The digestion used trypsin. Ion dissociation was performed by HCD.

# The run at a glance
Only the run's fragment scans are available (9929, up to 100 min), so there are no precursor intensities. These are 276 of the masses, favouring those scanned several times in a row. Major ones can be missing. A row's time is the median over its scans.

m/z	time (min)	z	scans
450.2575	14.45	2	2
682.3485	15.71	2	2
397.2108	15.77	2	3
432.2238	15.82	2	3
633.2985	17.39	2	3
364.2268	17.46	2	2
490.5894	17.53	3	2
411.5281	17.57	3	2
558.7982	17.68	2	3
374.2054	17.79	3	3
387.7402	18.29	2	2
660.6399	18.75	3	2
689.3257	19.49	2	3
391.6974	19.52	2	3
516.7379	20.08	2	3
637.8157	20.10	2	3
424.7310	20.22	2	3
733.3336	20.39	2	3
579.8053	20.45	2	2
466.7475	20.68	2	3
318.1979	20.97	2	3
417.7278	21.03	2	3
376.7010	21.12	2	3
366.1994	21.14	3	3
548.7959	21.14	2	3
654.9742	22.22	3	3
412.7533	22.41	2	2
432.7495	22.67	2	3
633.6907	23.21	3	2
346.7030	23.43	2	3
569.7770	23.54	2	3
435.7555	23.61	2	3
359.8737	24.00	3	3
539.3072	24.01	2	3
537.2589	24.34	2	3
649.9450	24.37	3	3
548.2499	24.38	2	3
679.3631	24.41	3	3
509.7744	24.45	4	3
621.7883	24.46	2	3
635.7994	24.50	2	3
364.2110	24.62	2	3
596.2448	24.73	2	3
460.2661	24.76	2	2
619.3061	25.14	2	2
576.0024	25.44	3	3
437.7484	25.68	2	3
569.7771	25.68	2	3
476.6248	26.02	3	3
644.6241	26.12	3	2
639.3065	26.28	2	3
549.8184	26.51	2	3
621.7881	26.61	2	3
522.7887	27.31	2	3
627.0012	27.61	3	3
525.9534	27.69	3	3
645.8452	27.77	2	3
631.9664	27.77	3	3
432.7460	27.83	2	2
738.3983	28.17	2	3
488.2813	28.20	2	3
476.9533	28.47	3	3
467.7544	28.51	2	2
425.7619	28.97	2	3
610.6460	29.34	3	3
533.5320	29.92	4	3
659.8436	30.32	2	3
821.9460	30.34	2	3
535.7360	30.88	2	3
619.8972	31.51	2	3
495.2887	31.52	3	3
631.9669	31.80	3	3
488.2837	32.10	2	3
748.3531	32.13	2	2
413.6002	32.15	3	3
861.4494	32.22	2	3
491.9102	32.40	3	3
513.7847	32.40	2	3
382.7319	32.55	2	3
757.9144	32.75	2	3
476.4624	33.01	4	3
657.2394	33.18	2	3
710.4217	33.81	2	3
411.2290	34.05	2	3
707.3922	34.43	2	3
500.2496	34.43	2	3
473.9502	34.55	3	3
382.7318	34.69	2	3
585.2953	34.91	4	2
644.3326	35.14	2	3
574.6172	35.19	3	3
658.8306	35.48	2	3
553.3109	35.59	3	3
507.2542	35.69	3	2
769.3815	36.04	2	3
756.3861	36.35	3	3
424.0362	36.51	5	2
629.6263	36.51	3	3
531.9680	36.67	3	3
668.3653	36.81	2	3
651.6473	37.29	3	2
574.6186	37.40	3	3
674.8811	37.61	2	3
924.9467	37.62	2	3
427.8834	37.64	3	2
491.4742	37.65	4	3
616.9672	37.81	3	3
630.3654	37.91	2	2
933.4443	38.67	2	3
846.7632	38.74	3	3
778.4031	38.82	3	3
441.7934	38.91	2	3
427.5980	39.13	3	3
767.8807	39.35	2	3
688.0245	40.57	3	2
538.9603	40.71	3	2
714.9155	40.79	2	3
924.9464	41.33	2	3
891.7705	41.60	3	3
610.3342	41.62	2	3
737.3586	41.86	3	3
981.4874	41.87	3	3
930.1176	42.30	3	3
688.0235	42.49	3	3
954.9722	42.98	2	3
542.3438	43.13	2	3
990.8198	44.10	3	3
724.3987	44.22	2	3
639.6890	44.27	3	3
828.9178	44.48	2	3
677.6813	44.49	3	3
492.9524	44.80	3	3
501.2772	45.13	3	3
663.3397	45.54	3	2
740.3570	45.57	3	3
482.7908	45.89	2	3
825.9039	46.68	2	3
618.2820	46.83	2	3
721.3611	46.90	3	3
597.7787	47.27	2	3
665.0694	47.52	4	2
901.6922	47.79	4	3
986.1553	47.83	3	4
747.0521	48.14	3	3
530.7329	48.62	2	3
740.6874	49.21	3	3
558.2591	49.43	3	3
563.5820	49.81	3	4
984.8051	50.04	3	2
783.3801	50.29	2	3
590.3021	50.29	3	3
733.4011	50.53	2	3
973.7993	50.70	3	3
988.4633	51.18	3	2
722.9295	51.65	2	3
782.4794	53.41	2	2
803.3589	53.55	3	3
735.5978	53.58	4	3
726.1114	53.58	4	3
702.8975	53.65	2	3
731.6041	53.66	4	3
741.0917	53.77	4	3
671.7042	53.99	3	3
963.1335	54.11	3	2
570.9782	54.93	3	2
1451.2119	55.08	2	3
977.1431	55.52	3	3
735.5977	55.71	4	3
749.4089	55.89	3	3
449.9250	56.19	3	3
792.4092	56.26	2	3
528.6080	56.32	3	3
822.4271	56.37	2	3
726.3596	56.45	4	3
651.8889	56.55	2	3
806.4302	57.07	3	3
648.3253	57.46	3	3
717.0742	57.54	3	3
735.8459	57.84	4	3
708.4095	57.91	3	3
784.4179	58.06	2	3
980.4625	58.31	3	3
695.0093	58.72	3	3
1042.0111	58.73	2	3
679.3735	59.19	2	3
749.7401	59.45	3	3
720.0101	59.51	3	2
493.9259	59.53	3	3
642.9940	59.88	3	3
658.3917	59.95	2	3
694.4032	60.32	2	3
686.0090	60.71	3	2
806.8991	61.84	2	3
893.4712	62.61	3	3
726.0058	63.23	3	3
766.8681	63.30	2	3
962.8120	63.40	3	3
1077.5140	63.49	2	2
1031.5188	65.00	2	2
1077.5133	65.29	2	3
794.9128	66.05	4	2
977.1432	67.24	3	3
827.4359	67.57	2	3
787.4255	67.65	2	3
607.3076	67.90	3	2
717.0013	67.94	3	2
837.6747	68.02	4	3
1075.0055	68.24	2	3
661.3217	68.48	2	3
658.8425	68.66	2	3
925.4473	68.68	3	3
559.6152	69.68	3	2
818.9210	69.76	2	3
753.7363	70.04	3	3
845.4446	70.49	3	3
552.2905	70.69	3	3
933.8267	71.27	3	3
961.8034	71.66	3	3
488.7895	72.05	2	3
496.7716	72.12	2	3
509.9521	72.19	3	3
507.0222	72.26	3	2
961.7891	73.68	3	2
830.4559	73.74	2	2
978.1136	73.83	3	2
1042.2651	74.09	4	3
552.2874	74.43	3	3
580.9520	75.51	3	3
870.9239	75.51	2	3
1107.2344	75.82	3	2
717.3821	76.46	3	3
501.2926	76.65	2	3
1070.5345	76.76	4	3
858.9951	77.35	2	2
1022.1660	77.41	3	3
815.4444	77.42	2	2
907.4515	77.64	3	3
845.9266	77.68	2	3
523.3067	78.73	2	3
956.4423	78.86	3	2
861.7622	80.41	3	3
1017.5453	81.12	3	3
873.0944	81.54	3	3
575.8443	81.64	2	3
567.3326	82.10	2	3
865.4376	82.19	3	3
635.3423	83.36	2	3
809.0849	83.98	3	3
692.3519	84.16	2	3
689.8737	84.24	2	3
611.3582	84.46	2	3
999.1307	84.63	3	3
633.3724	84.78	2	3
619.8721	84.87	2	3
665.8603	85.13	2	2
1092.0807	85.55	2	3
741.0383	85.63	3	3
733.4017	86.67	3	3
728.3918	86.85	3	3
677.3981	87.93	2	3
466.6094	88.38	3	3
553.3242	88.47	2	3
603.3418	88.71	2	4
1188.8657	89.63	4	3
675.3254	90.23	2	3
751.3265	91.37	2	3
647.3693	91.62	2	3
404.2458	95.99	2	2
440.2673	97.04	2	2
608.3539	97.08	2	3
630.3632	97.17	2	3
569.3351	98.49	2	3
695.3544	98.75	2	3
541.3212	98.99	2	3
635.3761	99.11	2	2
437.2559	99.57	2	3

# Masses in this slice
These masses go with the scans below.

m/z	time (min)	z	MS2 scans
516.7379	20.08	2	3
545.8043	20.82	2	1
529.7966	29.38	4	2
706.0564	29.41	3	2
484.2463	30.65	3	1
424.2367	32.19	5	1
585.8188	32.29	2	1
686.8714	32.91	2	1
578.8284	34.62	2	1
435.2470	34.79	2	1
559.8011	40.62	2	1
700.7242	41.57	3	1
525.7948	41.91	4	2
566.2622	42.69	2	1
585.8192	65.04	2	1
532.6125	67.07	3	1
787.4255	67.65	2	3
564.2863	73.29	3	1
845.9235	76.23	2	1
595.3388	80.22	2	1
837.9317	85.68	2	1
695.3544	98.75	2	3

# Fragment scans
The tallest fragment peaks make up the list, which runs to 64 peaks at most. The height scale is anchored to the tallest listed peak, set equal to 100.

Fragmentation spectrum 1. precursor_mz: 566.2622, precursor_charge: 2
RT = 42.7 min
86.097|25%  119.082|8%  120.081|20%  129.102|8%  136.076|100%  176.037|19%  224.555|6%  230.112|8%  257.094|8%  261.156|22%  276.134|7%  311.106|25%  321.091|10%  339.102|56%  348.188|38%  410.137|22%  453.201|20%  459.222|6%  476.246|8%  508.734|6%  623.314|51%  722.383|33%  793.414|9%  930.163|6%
First choice: [Formyl]-M[Oxidation]YAVFQSGGK
Confidence in the match: 90%
Peak assignments:
y3	261.156
y4	348.188
y5	476.246
y6	623.314
y7	722.383
y8	793.414
b1	176.037
b2	339.102
b3	410.137
y1-H2O	129.102
y5-NH3	459.222
y5-NH3++	230.112
b2-H2O	321.091
a2	311.106
int. FQ	276.134
immonium F	120.081
immonium Y	136.076

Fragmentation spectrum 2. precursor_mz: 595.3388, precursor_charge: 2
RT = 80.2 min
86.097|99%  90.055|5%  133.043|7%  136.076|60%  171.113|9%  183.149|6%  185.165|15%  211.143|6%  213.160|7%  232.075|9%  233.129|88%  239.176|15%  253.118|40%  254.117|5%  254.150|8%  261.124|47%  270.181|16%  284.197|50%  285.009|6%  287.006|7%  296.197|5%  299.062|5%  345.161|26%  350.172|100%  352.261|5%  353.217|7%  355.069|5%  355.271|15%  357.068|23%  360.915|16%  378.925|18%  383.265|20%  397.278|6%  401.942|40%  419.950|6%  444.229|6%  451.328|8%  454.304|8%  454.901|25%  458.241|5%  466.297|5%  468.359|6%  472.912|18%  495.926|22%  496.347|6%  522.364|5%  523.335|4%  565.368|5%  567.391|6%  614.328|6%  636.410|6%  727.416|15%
First choice: LGLVIAC[Carbamidomethyl]LPYA
Confidence in the match: 99%
Peak assignments:
y1	90.055
y2	253.118
y3	350.172
b2	171.113
b3	284.197
b4	383.265
b5	496.347
b6	567.391
b7	727.416
a4	355.271
int. LP-CO	183.149
int. LV-CO	185.165
int. LP	211.143
int. LV	213.160
int. AC[Carbamidomethyl]	232.075
int. PY-CO	233.129
int. PY	261.124
int. GLV	270.181
int. IAC[Carbamidomethyl]	345.161
int. LVIA	397.278
int. VIAC[Carbamidomethyl]	444.229
int. IAC[Carbamidomethyl]L	458.241
immonium L/I	86.097
immonium C(cam)	133.043
immonium Y	136.076

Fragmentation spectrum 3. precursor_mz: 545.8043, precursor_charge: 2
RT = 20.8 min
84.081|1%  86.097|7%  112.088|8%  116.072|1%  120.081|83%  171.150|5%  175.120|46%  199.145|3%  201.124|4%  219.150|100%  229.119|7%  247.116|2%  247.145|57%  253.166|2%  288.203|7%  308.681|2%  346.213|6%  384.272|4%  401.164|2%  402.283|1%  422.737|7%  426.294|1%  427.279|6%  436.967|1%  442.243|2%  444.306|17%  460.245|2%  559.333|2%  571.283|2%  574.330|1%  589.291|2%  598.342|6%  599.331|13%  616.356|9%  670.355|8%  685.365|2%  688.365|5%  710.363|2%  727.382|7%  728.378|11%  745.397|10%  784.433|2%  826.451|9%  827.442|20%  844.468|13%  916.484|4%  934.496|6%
First choice: FVVEGDLRR
Confidence in the match: 99%
Peak assignments:
y1	175.120
y3	444.306
y4	559.333
y5	616.356
y5++	308.681
y6	745.397
y7	844.468
y7++	422.737
b2	247.145
b3	346.213
b8	916.484
y3-H2O	426.294
y3-NH3	427.279
y5-H2O	598.342
y5-NH3	599.331
y6-H2O	727.382
y6-NH3	728.378
y7-H2O	826.451
y7-NH3	827.442
a2	219.150
int. VV-CO	171.150
int. VV	199.145
int. VE-CO	201.124
int. VE	229.119
int. GDLR	442.243
immonium L/I	86.097
immonium R-NH3	112.088
immonium F	120.081

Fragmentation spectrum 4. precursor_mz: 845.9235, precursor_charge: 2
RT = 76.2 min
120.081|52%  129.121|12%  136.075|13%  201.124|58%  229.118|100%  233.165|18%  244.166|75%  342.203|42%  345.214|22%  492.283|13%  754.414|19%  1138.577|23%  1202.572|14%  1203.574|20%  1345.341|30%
First choice: IDLFSDM[Oxidation]VYVFTPK
Confidence in the match: 99%
Peak assignments:
y2	244.166
y3	345.214
y4	492.283
y6	754.414
y10	1202.572
b2	229.118
b3	342.203
y10-CH4SO	1138.577
a2	201.124
immonium F	120.081
immonium Y	136.075
y10 isotope	1203.574

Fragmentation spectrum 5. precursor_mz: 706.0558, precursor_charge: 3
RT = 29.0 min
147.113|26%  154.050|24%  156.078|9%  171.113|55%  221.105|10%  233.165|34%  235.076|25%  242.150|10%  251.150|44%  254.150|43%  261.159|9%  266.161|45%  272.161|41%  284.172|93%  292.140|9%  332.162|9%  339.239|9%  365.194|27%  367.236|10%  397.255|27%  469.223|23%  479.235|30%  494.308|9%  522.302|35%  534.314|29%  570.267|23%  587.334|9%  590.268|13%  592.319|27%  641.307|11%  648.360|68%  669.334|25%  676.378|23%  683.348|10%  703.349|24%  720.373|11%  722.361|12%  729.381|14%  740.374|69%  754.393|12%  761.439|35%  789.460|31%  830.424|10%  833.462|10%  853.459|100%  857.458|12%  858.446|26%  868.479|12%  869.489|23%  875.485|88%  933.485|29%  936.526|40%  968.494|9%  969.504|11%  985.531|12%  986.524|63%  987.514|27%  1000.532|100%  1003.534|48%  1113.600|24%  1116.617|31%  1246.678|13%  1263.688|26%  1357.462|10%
First choice: VATIHM[Oxidation]AIFIQNINHLHK
Confidence in the match: 99%
Peak assignments:
y1	147.113
y2	284.172
y3	397.255
y4	534.314
y5	648.360
y6	761.439
y7	875.485
y8	1003.534
y9	1116.617
y10	1263.688
b2	171.113
b3	272.161
b5	522.302
b6	669.334
b7	740.374
b8	853.459
b9	1000.532
b10	1113.600
b17++	985.531
y2-H2O	266.161
y7-NH3	858.446
y8-NH3	986.524
y10-NH3	1246.678
b3-H2O	254.150
b4-H2O	367.236
b7-CH4SO	676.378
b7-H2O	722.361
b8-CH4SO	789.460
b9-CH4SO	936.526
a5	494.308
int. IF-CO	233.165
int. IQ	242.150
int. IH	251.150
int. IF	261.159
int. M[Oxidation]AI	332.162
int. INH	365.194
int. IHM[Oxidation]A	469.223
int. M[Oxidation]AIF	479.235

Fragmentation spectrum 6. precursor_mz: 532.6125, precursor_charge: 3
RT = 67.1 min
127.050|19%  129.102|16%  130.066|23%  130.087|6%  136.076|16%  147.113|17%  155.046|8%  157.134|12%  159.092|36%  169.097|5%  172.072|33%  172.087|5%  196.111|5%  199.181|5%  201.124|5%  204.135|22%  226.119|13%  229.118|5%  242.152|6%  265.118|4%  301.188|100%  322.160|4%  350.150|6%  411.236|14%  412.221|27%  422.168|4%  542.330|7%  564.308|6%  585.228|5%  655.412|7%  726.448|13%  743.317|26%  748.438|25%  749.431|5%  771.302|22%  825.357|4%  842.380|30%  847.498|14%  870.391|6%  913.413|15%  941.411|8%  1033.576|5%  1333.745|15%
First choice: GNVEYWVALIQPGK with a sodium ion in place of a proton (+21.982 Da) (unlocalised)
Confidence in the match: 90%
Peak assignments:
y1	147.113
y2	204.135
y3	301.188
y5	542.330
y6	655.412
y7	726.448
b2	172.072
b4	422.168
b5	585.228
b6	771.302
b7	870.391
b8	941.411
y1-H2O	129.102
y1-NH3	130.087
y4-H2O	411.236
y4-NH3	412.221
b2-NH3	155.046
a6	743.317
a7	842.380
a8	913.413
int. QP	226.119
int. IQ	242.152
int. YW	350.150
immonium Y	136.076
immonium W	159.092

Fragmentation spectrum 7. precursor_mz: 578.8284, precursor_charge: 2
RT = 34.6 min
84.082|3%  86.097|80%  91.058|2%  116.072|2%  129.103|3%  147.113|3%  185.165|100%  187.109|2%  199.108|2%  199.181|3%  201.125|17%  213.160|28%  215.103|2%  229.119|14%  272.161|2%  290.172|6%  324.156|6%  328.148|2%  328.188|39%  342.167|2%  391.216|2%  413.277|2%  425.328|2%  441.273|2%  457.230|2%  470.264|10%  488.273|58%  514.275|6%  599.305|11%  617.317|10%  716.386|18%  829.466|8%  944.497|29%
First choice: LVDIVEPTE[Methyl]K
Confidence in the match: 90%
Peak assignments:
y1	147.113
y2	290.172
y3	391.216
y4	488.273
y5	617.317
y6	716.386
y7	829.466
y8	944.497
b2	213.160
b3	328.188
b4	441.273
y1-H2O	129.103
y2-H2O	272.161
y4-H2O	470.264
y5-H2O	599.305
a2	185.165
a4	413.277
int. VD-CO	187.109
int. PT	199.108
int. DI-CO	201.125
int. VD	215.103
int. DI	229.119
int. PTE[Methyl]-H2O	324.156
int. PTE[Methyl]	342.167
int. DIVE	457.230
immonium K-NH3	84.082
immonium L/I	86.097

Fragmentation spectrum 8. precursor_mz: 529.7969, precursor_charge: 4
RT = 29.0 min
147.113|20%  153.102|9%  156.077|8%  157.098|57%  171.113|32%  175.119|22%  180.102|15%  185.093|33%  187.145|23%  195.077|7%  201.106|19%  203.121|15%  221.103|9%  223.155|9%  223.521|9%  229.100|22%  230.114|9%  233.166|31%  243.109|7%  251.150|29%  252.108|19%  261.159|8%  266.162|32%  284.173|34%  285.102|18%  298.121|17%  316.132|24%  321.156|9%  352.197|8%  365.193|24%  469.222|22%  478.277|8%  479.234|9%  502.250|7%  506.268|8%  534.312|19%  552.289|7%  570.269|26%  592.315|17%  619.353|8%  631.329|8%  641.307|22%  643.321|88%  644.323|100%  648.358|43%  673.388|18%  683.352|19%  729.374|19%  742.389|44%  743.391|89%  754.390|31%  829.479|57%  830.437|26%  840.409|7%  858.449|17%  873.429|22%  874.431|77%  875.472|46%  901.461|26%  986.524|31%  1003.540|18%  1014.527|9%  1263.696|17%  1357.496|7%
Same neutral mass as scan 5, at another charge and at about the same time. Shared peaks include scan 5's b2, y1, y2, y4, y5, y7, y8 and y10.
First choice: VATIHM[Oxidation]AIFIQNINHLHK
Confidence in the match: 90%
Peak assignments:
y1	147.113
y2	284.173
y4	534.312
y5	648.358
y7	875.472
y8	1003.540
y10	1263.696
b2	171.113
y2-H2O	266.162
y5-NH3	631.329
y7-NH3	858.449
y8-NH3	986.524
b2-H2O	153.102

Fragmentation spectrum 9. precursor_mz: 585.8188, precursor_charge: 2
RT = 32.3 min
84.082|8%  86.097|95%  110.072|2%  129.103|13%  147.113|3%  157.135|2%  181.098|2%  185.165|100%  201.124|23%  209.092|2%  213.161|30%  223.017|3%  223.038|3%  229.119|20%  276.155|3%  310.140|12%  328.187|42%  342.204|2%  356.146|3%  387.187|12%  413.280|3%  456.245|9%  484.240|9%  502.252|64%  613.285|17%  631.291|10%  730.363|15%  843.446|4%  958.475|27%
Compared with scan 7, the neutral mass is about 13.98 Da heavier. The peaks in common include that scan's b2, b3 and y1. Moved by the same mass: scan 7's y4 to 502.252, y5 to 631.291, y6 to 730.363, y7 to 843.446, y8 to 958.475.
First choice: LVDIVEPT[Formyl]EK
Confidence in the match: 90%
Peak assignments:
y1	147.113
y2	276.155
y4	502.252
y5	631.291
y6	730.363
y7	843.446
y8	958.475
b2	213.161
b3	328.187
y1-H2O	129.103
y3-H2O	387.187
y4-H2O	484.240
y5-H2O	613.285
a2	185.165
int. DI-CO	201.124
int. DI	229.119
int. IVE	342.204
int. EPT[Formyl]	356.146
immonium K-NH3	84.082
immonium L/I	86.097

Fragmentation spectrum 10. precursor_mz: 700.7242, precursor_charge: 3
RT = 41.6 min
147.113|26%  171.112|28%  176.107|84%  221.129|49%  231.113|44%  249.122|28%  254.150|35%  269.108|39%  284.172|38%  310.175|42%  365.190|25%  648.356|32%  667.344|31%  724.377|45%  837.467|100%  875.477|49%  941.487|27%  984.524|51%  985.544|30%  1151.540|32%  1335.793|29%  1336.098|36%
Against scan 5, the neutral mass is about 15.99 Da lighter. Recurring here: scan 5's b2, y1, y2, y5 and y7. Shifted by that mass: that scan's b7 to 724.377, b8 to 837.467, b9 to 984.524.
First choice: VATIHMAIFIQNINHLHK
Confidence in the match: 90%
Peak assignments:
y1	147.113
y2	284.172
y5	648.356
y7	875.477
b2	171.112
b7	724.377
b8	837.467
b9	984.524
b3-H2O	254.150
int. HM	269.108
int. INH	365.190

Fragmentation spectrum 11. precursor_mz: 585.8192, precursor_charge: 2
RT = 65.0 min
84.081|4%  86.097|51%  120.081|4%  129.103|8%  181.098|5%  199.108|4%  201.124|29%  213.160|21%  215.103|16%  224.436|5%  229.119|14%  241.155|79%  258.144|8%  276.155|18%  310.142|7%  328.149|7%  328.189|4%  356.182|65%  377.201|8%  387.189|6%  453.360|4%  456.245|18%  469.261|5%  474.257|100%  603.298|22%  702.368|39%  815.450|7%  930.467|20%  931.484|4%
First choice: [Formyl]-LVDIVEPTEK
Confidence in the match: 90%
Peak assignments:
y2	276.155
y3	377.201
y4	474.257
y5	603.298
y6	702.368
y7	815.450
y8	930.467
b2	241.155
b3	356.182
b4	469.261
y1-H2O	129.103
y2-H2O	258.144
y4-H2O	456.245
a2	213.160
a3	328.189
int. PT-H2O	181.098
int. PT	199.108
int. DI-CO	201.124
int. VD	215.103
int. DI	229.119
int. EPT-H2O	310.142
int. EPT	328.149
immonium K-NH3	84.081
immonium L/I	86.097

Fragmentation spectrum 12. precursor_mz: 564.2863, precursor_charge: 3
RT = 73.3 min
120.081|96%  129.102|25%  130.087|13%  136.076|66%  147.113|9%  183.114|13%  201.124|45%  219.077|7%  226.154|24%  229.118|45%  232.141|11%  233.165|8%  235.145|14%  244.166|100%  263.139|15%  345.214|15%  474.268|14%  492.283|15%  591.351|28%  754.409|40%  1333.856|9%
The same neutral mass as scan 4, in a different charge state, but 3 min earlier. Shared peaks include scan 4's b2, y2, y3, y4 and y6.
First choice: IDLFSDM[Oxidation]VYVFTPK
Confidence in the match: 99%
Peak assignments:
y1	147.113
y2	244.166
y3	345.214
y4	492.283
y5	591.351
y6	754.409
b2	229.118
y1-H2O	129.102
y1-NH3	130.087
y2-H2O	226.154
y4-H2O	474.268
a2	201.124
int. VY-CO	235.145
int. VY	263.139
immonium F	120.081
immonium Y	136.076

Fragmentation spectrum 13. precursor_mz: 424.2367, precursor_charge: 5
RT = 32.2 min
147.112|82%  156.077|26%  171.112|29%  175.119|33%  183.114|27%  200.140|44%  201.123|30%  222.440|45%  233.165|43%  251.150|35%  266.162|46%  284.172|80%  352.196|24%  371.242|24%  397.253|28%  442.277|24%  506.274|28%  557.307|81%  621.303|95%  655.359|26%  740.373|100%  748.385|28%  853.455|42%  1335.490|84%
First choice: VATIHM[Oxidation]AIFIQNINHLHK as its M+1 isotope
Confidence in the match: 85%
Peak assignments:
y1	147.112
y2	284.172
y3	397.253
b2	171.112
b7	740.373
b8	853.455
b10++	557.307
y2-H2O	266.162
int. IH	251.150
int. TIH	352.196

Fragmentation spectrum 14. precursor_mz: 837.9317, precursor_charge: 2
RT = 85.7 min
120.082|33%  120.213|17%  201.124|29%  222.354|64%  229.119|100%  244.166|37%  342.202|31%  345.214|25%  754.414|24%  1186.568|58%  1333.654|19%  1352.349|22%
Against scan 4, this peptide measures about 15.98 Da lighter. The peaks in common include scan 4's b2, b3, y2, y3 and y6.
First choice: IDLFSDMVYVFTPK
Confidence in the match: 90%
Peak assignments:
y2	244.166
y3	345.214
y6	754.414
y11	1333.654
b2	229.119
b3	342.202
a2	201.124
immonium F	120.082

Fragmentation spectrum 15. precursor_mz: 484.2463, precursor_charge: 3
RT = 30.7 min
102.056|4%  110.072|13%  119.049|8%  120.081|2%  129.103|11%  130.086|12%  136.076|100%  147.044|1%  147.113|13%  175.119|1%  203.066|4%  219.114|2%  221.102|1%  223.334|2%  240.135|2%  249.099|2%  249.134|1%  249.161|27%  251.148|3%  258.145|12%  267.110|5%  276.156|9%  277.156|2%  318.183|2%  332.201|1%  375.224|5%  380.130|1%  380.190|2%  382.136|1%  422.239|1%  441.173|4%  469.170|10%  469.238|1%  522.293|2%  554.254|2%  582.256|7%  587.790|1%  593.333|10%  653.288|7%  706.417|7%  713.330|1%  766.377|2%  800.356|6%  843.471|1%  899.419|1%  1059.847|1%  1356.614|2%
First choice: YLSDEHIAFVEK
Confidence in the match: 99%
Peak assignments:
y1	147.113
y2	276.156
y3	375.224
y4	522.293
y5	593.333
y6	706.417
y7	843.471
y7++	422.239
y10++	587.790
b2	277.156
y1-H2O	129.103
y1-NH3	130.086
y2-H2O	258.145
a2	249.161
int. SD	203.066
int. AF	219.114
int. EH-H2O	249.099
int. EH	267.110
int. AFV	318.183
int. DEH	382.136
int. SDEH	469.170
immonium E	102.056
immonium H	110.072
immonium F	120.081
immonium Y	136.076

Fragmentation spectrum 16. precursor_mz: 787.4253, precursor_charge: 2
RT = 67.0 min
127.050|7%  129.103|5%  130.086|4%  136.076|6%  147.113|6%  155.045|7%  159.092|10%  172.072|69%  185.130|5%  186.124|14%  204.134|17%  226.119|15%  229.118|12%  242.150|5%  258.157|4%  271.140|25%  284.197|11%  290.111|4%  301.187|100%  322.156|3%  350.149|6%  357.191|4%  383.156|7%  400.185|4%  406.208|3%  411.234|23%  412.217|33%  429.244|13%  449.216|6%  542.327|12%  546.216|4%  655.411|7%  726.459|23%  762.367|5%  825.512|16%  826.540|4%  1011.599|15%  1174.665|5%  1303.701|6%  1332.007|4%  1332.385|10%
Compared with scan 6, the neutral mass is about 21.98 Da lighter. The peaks in common include scan 6's b2, y1, y2, y3, y5, y6 and y7. Moved by the same mass: that scan's b4 to 400.185.
First choice: GNVEYWVALIQPGK
Confidence in the match: 99%
Peak assignments:
y1	147.113
y2	204.134
y3	301.187
y4	429.244
y5	542.327
y6	655.411
y7	726.459
y8	825.512
y9	1011.599
y10	1174.665
y11	1303.701
b2	172.072
b3	271.140
b4	400.185
y1-H2O	129.103
y1-NH3	130.086
y2-H2O	186.124
y4-H2O	411.234
y4-NH3	412.217
b2-NH3	155.045
b4-NH3	383.156
b5-NH3	546.216
int. AL	185.130
int. QP	226.119
int. VE	229.118
int. IQ	242.150
int. VAL	284.197
int. YW-CO	322.156
int. YW	350.149
int. WVA	357.191
int. YWV	449.216
immonium Y	136.076
immonium W	159.092

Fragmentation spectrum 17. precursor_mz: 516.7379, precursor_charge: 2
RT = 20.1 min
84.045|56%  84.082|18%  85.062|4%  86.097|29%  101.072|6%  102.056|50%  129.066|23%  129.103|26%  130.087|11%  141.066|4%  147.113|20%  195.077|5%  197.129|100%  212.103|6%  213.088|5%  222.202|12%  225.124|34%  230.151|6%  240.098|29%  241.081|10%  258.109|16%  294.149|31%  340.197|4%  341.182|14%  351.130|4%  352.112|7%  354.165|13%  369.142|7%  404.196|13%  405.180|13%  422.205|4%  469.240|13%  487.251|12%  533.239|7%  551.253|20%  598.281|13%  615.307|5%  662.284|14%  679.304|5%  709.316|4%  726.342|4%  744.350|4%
First choice: [Gln->pyro-Glu]-QLEQEQM[Oxidation]K
Confidence in the match: 70%
Alternative assignments: [Gln->pyro-Glu]-QIEQEQM[Oxidation]K (confidence 25%)
Mass alone cannot separate the I and L versions.
Peak assignments for the first candidate:
y1	147.113
y2	294.149
y3	422.205
y4	551.253
y5	679.304
b2	225.124
b3	354.165
y1-H2O	129.103
y1-NH3	130.087
y2-CH4SO	230.151
y3-H2O	404.196
y3-NH3	405.180
y4-CH4SO	487.251
y4-H2O	533.239
y5-CH4SO	615.307
y5-NH3	662.284
y6-CH4SO	744.350
a1	84.045
a2	197.129
int. EQ-H2O	240.098
int. EQ	258.109
immonium K-NH3	84.082
immonium L/I	86.097
immonium Q	101.072
immonium E	102.056

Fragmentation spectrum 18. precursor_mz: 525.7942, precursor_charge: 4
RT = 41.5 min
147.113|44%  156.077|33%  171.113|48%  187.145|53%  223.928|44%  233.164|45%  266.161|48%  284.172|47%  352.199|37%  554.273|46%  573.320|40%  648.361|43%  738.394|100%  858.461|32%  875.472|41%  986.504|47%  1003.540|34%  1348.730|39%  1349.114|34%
The same neutral mass as scan 10, in a different charge state and at about the same time. Recurring here: scan 10's b2, y1, y2 and y5.
First choice: VATIHMAIFIQNINHLHK
Confidence in the match: 90%
Peak assignments:
y1	147.113
y2	284.172
y5	648.361
y8	1003.540
y14++	858.461
b2	171.113
y2-H2O	266.161
int. TIH	352.199

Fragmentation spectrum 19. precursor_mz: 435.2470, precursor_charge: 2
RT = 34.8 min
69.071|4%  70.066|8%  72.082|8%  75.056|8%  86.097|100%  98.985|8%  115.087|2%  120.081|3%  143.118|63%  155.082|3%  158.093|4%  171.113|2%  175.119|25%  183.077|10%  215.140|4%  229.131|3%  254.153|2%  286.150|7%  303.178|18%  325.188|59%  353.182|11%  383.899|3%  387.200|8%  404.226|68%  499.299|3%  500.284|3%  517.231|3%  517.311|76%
First choice: [Gln->pyro-Glu]-QAGIITGAR
Confidence in the match: 99%
Peak assignments:
y1	175.119
y3	303.178
y4	404.226
y5	517.311
b2	183.077
b4	353.182
y1-NH3	158.093
y2-NH3	229.131
y3-NH3	286.150
y4-NH3	387.200
y5-H2O	499.299
y5-NH3	500.284
a2	155.082
a4	325.188
int. GI-CO	143.118
int. GI	171.113
int. IT	215.140
immonium L/I	86.097

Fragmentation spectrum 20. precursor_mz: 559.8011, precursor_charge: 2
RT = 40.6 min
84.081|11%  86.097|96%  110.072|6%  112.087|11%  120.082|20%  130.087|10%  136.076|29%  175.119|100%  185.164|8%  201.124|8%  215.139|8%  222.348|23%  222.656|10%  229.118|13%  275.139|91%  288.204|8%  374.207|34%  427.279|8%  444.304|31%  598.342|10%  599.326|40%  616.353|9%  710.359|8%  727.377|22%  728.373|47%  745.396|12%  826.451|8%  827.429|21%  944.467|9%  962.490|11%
Relative to scan 3, the neutral mass is about 27.99 Da heavier. The peaks in common include scan 3's y1, y3, y5 and y6. Shifted by that mass: scan 3's b2 to 275.139, b3 to 374.207.
First choice: [Formyl]-FVVEGDLRR
Confidence in the match: 85%
Peak assignments:
y1	175.119
y3	444.304
y5	616.353
y6	745.396
b2	275.139
b3	374.207
y3-NH3	427.279
y5-H2O	598.342
y5-NH3	599.326
y6-NH3	728.373
y7-H2O	826.451
int. VE-CO	201.124
int. VE	229.118
immonium L/I	86.097
immonium R-NH3	112.087
immonium F	120.082

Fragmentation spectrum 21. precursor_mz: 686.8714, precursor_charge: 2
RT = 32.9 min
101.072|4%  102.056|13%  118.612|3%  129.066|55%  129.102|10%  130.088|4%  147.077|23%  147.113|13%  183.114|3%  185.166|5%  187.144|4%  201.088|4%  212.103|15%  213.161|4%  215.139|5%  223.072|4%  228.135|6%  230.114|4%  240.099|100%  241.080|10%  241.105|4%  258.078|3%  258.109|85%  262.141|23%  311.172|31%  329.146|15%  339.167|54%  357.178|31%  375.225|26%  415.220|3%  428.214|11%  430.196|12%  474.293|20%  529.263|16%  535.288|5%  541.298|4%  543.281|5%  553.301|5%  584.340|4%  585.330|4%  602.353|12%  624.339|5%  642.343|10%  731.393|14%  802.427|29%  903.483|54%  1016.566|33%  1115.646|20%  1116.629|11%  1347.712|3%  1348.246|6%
First choice: EQVLTAEQVIDK
Confidence in the match: 99%
Peak assignments:
y1	147.113
y2	262.141
y3	375.225
y4	474.293
y5	602.353
y6	731.393
y7	802.427
y8	903.483
y9	1016.566
y10	1115.646
b2	258.109
b3	357.178
b6	642.343
y1-H2O	129.102
y1-NH3	130.088
y5-H2O	584.340
y5-NH3	585.330
b2-H2O	240.099
b2-NH3	241.080
b3-H2O	339.167
b5-H2O	553.301
b6-H2O	624.339
a1	102.056
a2	230.114
int. VL-CO	185.166
int. LT-CO	187.144
int. AE	201.088
int. VL	213.161
int. LT	215.139
int. QV	228.135
int. AEQ	329.146
int. LTAE	415.220
int. AEQV	428.214
int. TAEQ	430.196
immonium Q	101.072

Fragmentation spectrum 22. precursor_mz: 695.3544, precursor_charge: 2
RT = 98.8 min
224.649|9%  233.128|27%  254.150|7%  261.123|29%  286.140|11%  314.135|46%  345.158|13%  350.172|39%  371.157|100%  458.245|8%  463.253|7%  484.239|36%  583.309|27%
Compared with scan 2, the neutral mass is about 200.03 Da heavier. Recurring here: scan 2's y3. Shifted by that mass: that scan's b3 to 484.239 (b5 here), b4 to 583.309 (b6 here).
First choice: [Formyl]-GDLGLVIAC[Carbamidomethyl]LPYA
Confidence in the match: 90%
Peak assignments:
y3	350.172
y4	463.253
b3	314.135
b4	371.157
b5	484.239
b6	583.309
a3	286.140
int. PY-CO	233.128
int. PY	261.123
int. IAC[Carbamidomethyl]	345.158
int. IAC[Carbamidomethyl]L	458.245

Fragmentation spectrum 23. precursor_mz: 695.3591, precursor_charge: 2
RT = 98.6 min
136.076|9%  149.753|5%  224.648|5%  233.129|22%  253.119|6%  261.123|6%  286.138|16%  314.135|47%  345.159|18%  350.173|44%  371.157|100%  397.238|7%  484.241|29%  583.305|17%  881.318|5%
The same precursor as scan 22 and at about the same time. Recurring here: scan 22's b3, b4, b5, b6 and y3.
First choice: [Formyl]-GDLGLVIAC[Carbamidomethyl]LPYA
Confidence in the match: 90%
Peak assignments:
y2	253.119
y3	350.173
b3	314.135
b4	371.157
b5	484.241
b6	583.305
a3	286.138
int. PY-CO	233.129
int. PY	261.123
int. IAC[Carbamidomethyl]	345.159
immonium Y	136.076

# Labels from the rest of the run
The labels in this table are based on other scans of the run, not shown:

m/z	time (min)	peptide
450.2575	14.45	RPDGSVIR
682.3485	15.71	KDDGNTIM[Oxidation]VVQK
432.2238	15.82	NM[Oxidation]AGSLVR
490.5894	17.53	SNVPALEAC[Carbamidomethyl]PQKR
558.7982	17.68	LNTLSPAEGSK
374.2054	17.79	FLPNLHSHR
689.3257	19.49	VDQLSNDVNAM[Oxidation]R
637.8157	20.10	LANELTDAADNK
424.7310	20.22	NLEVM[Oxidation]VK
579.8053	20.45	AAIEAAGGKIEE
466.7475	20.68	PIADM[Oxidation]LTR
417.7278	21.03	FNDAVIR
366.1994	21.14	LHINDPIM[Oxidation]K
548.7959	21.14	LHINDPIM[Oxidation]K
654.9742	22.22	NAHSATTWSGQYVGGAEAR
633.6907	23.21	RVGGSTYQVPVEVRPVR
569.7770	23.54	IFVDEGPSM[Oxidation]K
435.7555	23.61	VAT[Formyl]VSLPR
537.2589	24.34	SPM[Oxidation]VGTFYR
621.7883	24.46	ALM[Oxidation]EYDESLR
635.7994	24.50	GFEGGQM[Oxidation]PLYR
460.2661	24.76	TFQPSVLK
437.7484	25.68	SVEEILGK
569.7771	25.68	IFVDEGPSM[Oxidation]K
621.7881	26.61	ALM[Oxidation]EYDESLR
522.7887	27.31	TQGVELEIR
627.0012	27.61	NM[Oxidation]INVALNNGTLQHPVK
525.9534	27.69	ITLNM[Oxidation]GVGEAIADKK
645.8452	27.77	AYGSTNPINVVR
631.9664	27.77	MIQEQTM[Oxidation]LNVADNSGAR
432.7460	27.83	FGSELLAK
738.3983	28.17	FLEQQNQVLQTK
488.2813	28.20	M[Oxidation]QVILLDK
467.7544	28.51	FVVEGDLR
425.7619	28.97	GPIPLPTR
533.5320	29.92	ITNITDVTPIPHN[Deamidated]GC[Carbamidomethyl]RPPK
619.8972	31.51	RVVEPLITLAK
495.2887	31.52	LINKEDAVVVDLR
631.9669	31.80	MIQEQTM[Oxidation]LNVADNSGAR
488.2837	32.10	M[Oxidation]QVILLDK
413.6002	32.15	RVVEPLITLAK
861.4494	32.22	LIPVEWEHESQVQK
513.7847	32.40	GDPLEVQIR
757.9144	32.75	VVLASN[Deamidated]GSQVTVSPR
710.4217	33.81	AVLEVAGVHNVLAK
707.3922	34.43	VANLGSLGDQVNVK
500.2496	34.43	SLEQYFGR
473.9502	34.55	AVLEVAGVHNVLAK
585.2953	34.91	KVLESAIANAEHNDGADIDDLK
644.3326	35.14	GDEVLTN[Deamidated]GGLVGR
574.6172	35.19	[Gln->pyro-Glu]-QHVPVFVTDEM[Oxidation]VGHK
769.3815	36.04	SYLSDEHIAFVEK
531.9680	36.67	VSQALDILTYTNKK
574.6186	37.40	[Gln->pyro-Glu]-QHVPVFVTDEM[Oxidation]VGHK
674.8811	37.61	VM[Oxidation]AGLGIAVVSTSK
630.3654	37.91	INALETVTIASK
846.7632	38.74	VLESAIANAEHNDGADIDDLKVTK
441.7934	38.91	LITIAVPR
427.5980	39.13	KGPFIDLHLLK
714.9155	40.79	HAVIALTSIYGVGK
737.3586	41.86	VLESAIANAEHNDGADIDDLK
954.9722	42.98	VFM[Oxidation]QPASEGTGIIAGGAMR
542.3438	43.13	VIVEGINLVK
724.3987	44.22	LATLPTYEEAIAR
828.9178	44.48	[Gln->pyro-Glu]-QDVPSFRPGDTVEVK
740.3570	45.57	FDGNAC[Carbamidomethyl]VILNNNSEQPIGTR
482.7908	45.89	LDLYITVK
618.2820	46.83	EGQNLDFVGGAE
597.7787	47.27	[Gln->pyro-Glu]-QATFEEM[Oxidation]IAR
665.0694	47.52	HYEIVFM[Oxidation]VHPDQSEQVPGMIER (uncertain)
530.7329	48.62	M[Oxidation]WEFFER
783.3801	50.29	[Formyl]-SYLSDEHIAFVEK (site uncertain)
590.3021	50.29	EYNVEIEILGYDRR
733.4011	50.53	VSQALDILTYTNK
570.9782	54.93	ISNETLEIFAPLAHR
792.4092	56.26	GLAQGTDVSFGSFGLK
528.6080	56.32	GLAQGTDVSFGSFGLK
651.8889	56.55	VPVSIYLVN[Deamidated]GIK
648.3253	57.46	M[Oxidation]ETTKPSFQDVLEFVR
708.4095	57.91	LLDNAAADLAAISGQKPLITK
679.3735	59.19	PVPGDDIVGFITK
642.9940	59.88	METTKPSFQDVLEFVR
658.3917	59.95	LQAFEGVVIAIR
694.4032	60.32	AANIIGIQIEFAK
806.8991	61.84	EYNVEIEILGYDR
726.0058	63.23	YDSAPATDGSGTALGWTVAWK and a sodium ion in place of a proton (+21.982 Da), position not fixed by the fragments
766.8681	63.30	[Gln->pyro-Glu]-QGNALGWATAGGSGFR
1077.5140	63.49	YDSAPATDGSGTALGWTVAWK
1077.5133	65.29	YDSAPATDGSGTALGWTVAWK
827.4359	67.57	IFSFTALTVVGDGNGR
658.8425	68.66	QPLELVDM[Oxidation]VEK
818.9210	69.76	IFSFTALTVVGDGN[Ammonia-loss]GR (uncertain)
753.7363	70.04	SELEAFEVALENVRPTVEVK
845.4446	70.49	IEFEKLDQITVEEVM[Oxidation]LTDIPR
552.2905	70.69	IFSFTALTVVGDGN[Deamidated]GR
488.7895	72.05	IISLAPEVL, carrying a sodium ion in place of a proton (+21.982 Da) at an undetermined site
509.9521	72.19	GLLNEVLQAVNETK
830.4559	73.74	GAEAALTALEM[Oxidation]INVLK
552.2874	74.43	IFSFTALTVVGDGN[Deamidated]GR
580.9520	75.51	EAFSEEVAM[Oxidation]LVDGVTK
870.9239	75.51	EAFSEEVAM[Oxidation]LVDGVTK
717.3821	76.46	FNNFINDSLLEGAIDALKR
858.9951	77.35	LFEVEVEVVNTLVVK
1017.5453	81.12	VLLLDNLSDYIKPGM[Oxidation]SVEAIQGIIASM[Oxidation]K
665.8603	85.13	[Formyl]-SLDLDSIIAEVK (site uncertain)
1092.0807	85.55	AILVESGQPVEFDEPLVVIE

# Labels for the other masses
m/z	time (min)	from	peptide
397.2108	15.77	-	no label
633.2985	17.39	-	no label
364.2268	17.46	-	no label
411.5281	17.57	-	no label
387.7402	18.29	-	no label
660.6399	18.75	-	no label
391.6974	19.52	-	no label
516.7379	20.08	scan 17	[Gln->pyro-Glu]-QLEQEQM[Oxidation]K (I or L uncertain)
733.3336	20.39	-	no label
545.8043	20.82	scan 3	FVVEGDLRR
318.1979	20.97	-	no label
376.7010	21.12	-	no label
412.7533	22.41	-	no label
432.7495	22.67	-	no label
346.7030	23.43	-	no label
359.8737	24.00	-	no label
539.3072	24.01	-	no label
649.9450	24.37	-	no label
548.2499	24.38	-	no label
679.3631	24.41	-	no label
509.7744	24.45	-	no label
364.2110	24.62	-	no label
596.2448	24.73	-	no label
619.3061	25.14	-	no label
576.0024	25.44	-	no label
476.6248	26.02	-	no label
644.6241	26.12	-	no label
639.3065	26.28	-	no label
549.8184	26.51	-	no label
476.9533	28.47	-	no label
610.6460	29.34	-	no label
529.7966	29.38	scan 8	VATIHM[Oxidation]AIFIQNINHLHK
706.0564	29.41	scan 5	VATIHM[Oxidation]AIFIQNINHLHK
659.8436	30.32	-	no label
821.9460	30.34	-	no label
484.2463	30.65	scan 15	YLSDEHIAFVEK
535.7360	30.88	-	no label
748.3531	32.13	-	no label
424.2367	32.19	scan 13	VATIHM[Oxidation]AIFIQNINHLHK as its M+1 isotope
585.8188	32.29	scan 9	LVDIVEPT[Formyl]EK
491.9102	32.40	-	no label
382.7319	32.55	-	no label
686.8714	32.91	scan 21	EQVLTAEQVIDK
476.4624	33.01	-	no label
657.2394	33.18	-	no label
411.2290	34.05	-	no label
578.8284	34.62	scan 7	LVDIVEPTE[Methyl]K
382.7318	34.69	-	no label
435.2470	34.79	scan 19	[Gln->pyro-Glu]-QAGIITGAR
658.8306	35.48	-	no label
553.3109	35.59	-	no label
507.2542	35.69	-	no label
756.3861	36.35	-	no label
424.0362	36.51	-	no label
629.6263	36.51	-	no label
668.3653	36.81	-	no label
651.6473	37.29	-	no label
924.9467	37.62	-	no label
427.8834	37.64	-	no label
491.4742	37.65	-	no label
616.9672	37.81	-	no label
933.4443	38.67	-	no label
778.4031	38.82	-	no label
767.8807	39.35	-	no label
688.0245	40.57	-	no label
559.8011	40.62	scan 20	[Formyl]-FVVEGDLRR
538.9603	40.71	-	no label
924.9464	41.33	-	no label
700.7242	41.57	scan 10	VATIHMAIFIQNINHLHK
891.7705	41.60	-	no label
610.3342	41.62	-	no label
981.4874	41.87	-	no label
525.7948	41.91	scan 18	VATIHMAIFIQNINHLHK
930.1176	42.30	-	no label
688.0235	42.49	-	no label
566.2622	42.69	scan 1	[Formyl]-M[Oxidation]YAVFQSGGK
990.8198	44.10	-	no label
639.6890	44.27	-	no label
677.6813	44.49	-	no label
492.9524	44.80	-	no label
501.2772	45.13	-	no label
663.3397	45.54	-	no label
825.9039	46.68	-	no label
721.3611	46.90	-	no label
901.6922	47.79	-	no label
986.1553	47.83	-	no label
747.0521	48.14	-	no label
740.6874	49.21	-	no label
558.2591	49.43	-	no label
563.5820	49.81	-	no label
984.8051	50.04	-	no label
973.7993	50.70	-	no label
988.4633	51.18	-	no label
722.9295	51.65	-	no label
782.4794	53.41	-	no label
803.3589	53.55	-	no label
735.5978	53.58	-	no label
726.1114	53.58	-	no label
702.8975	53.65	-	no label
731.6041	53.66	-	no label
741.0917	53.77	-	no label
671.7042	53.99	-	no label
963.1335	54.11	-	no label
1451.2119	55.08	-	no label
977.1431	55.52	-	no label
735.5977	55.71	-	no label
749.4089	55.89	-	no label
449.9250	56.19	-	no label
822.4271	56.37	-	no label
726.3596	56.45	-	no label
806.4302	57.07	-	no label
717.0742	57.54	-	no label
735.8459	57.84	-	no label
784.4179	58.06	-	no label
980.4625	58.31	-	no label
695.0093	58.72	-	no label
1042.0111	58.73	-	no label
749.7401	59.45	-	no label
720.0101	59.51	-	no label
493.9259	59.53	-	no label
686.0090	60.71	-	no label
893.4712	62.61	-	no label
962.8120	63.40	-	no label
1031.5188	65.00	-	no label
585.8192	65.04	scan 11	[Formyl]-LVDIVEPTEK
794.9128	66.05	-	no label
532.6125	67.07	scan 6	GNVEYWVALIQPGK + a sodium ion in place of a proton (+21.982 Da) (site open)
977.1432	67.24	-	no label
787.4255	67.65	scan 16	GNVEYWVALIQPGK
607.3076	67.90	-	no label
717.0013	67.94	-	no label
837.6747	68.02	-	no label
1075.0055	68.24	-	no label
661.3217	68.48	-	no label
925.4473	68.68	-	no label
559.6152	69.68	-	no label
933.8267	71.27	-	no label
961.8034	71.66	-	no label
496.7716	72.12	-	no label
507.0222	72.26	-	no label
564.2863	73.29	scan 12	IDLFSDM[Oxidation]VYVFTPK
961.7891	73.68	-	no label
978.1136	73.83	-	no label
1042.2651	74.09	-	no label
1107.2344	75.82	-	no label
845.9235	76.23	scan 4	IDLFSDM[Oxidation]VYVFTPK
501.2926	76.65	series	likely an ethoxylated polymer, one of a series with steps of C2H4O
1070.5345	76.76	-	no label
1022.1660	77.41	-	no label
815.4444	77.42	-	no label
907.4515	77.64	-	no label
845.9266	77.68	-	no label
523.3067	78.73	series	likely an ethoxylated polymer, one of a series with steps of C2H4O
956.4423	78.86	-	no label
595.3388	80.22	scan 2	LGLVIAC[Carbamidomethyl]LPYA
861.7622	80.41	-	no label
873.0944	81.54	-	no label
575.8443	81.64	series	likely an ethoxylated polymer, one of a series with steps of C2H4O
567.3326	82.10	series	likely an ethoxylated polymer, one of a series with steps of C2H4O
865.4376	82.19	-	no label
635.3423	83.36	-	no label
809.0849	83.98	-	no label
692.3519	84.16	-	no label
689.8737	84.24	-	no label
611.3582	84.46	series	likely an ethoxylated polymer, one of a series with steps of C2H4O
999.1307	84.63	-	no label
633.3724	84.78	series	likely an ethoxylated polymer, one of a series with steps of C2H4O
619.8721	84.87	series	likely an ethoxylated polymer, one of a series with steps of C2H4O
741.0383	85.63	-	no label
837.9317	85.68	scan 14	IDLFSDMVYVFTPK
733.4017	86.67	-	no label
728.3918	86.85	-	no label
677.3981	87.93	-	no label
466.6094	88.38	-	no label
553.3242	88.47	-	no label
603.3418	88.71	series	likely an ethoxylated polymer, one of a series with steps of C2H4O
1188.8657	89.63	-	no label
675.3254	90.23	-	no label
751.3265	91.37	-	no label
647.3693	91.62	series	likely an ethoxylated polymer, one of a series with steps of C2H4O
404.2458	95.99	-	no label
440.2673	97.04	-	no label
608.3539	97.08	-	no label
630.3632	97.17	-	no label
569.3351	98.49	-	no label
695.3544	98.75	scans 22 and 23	[Formyl]-GDLGLVIAC[Carbamidomethyl]LPYA
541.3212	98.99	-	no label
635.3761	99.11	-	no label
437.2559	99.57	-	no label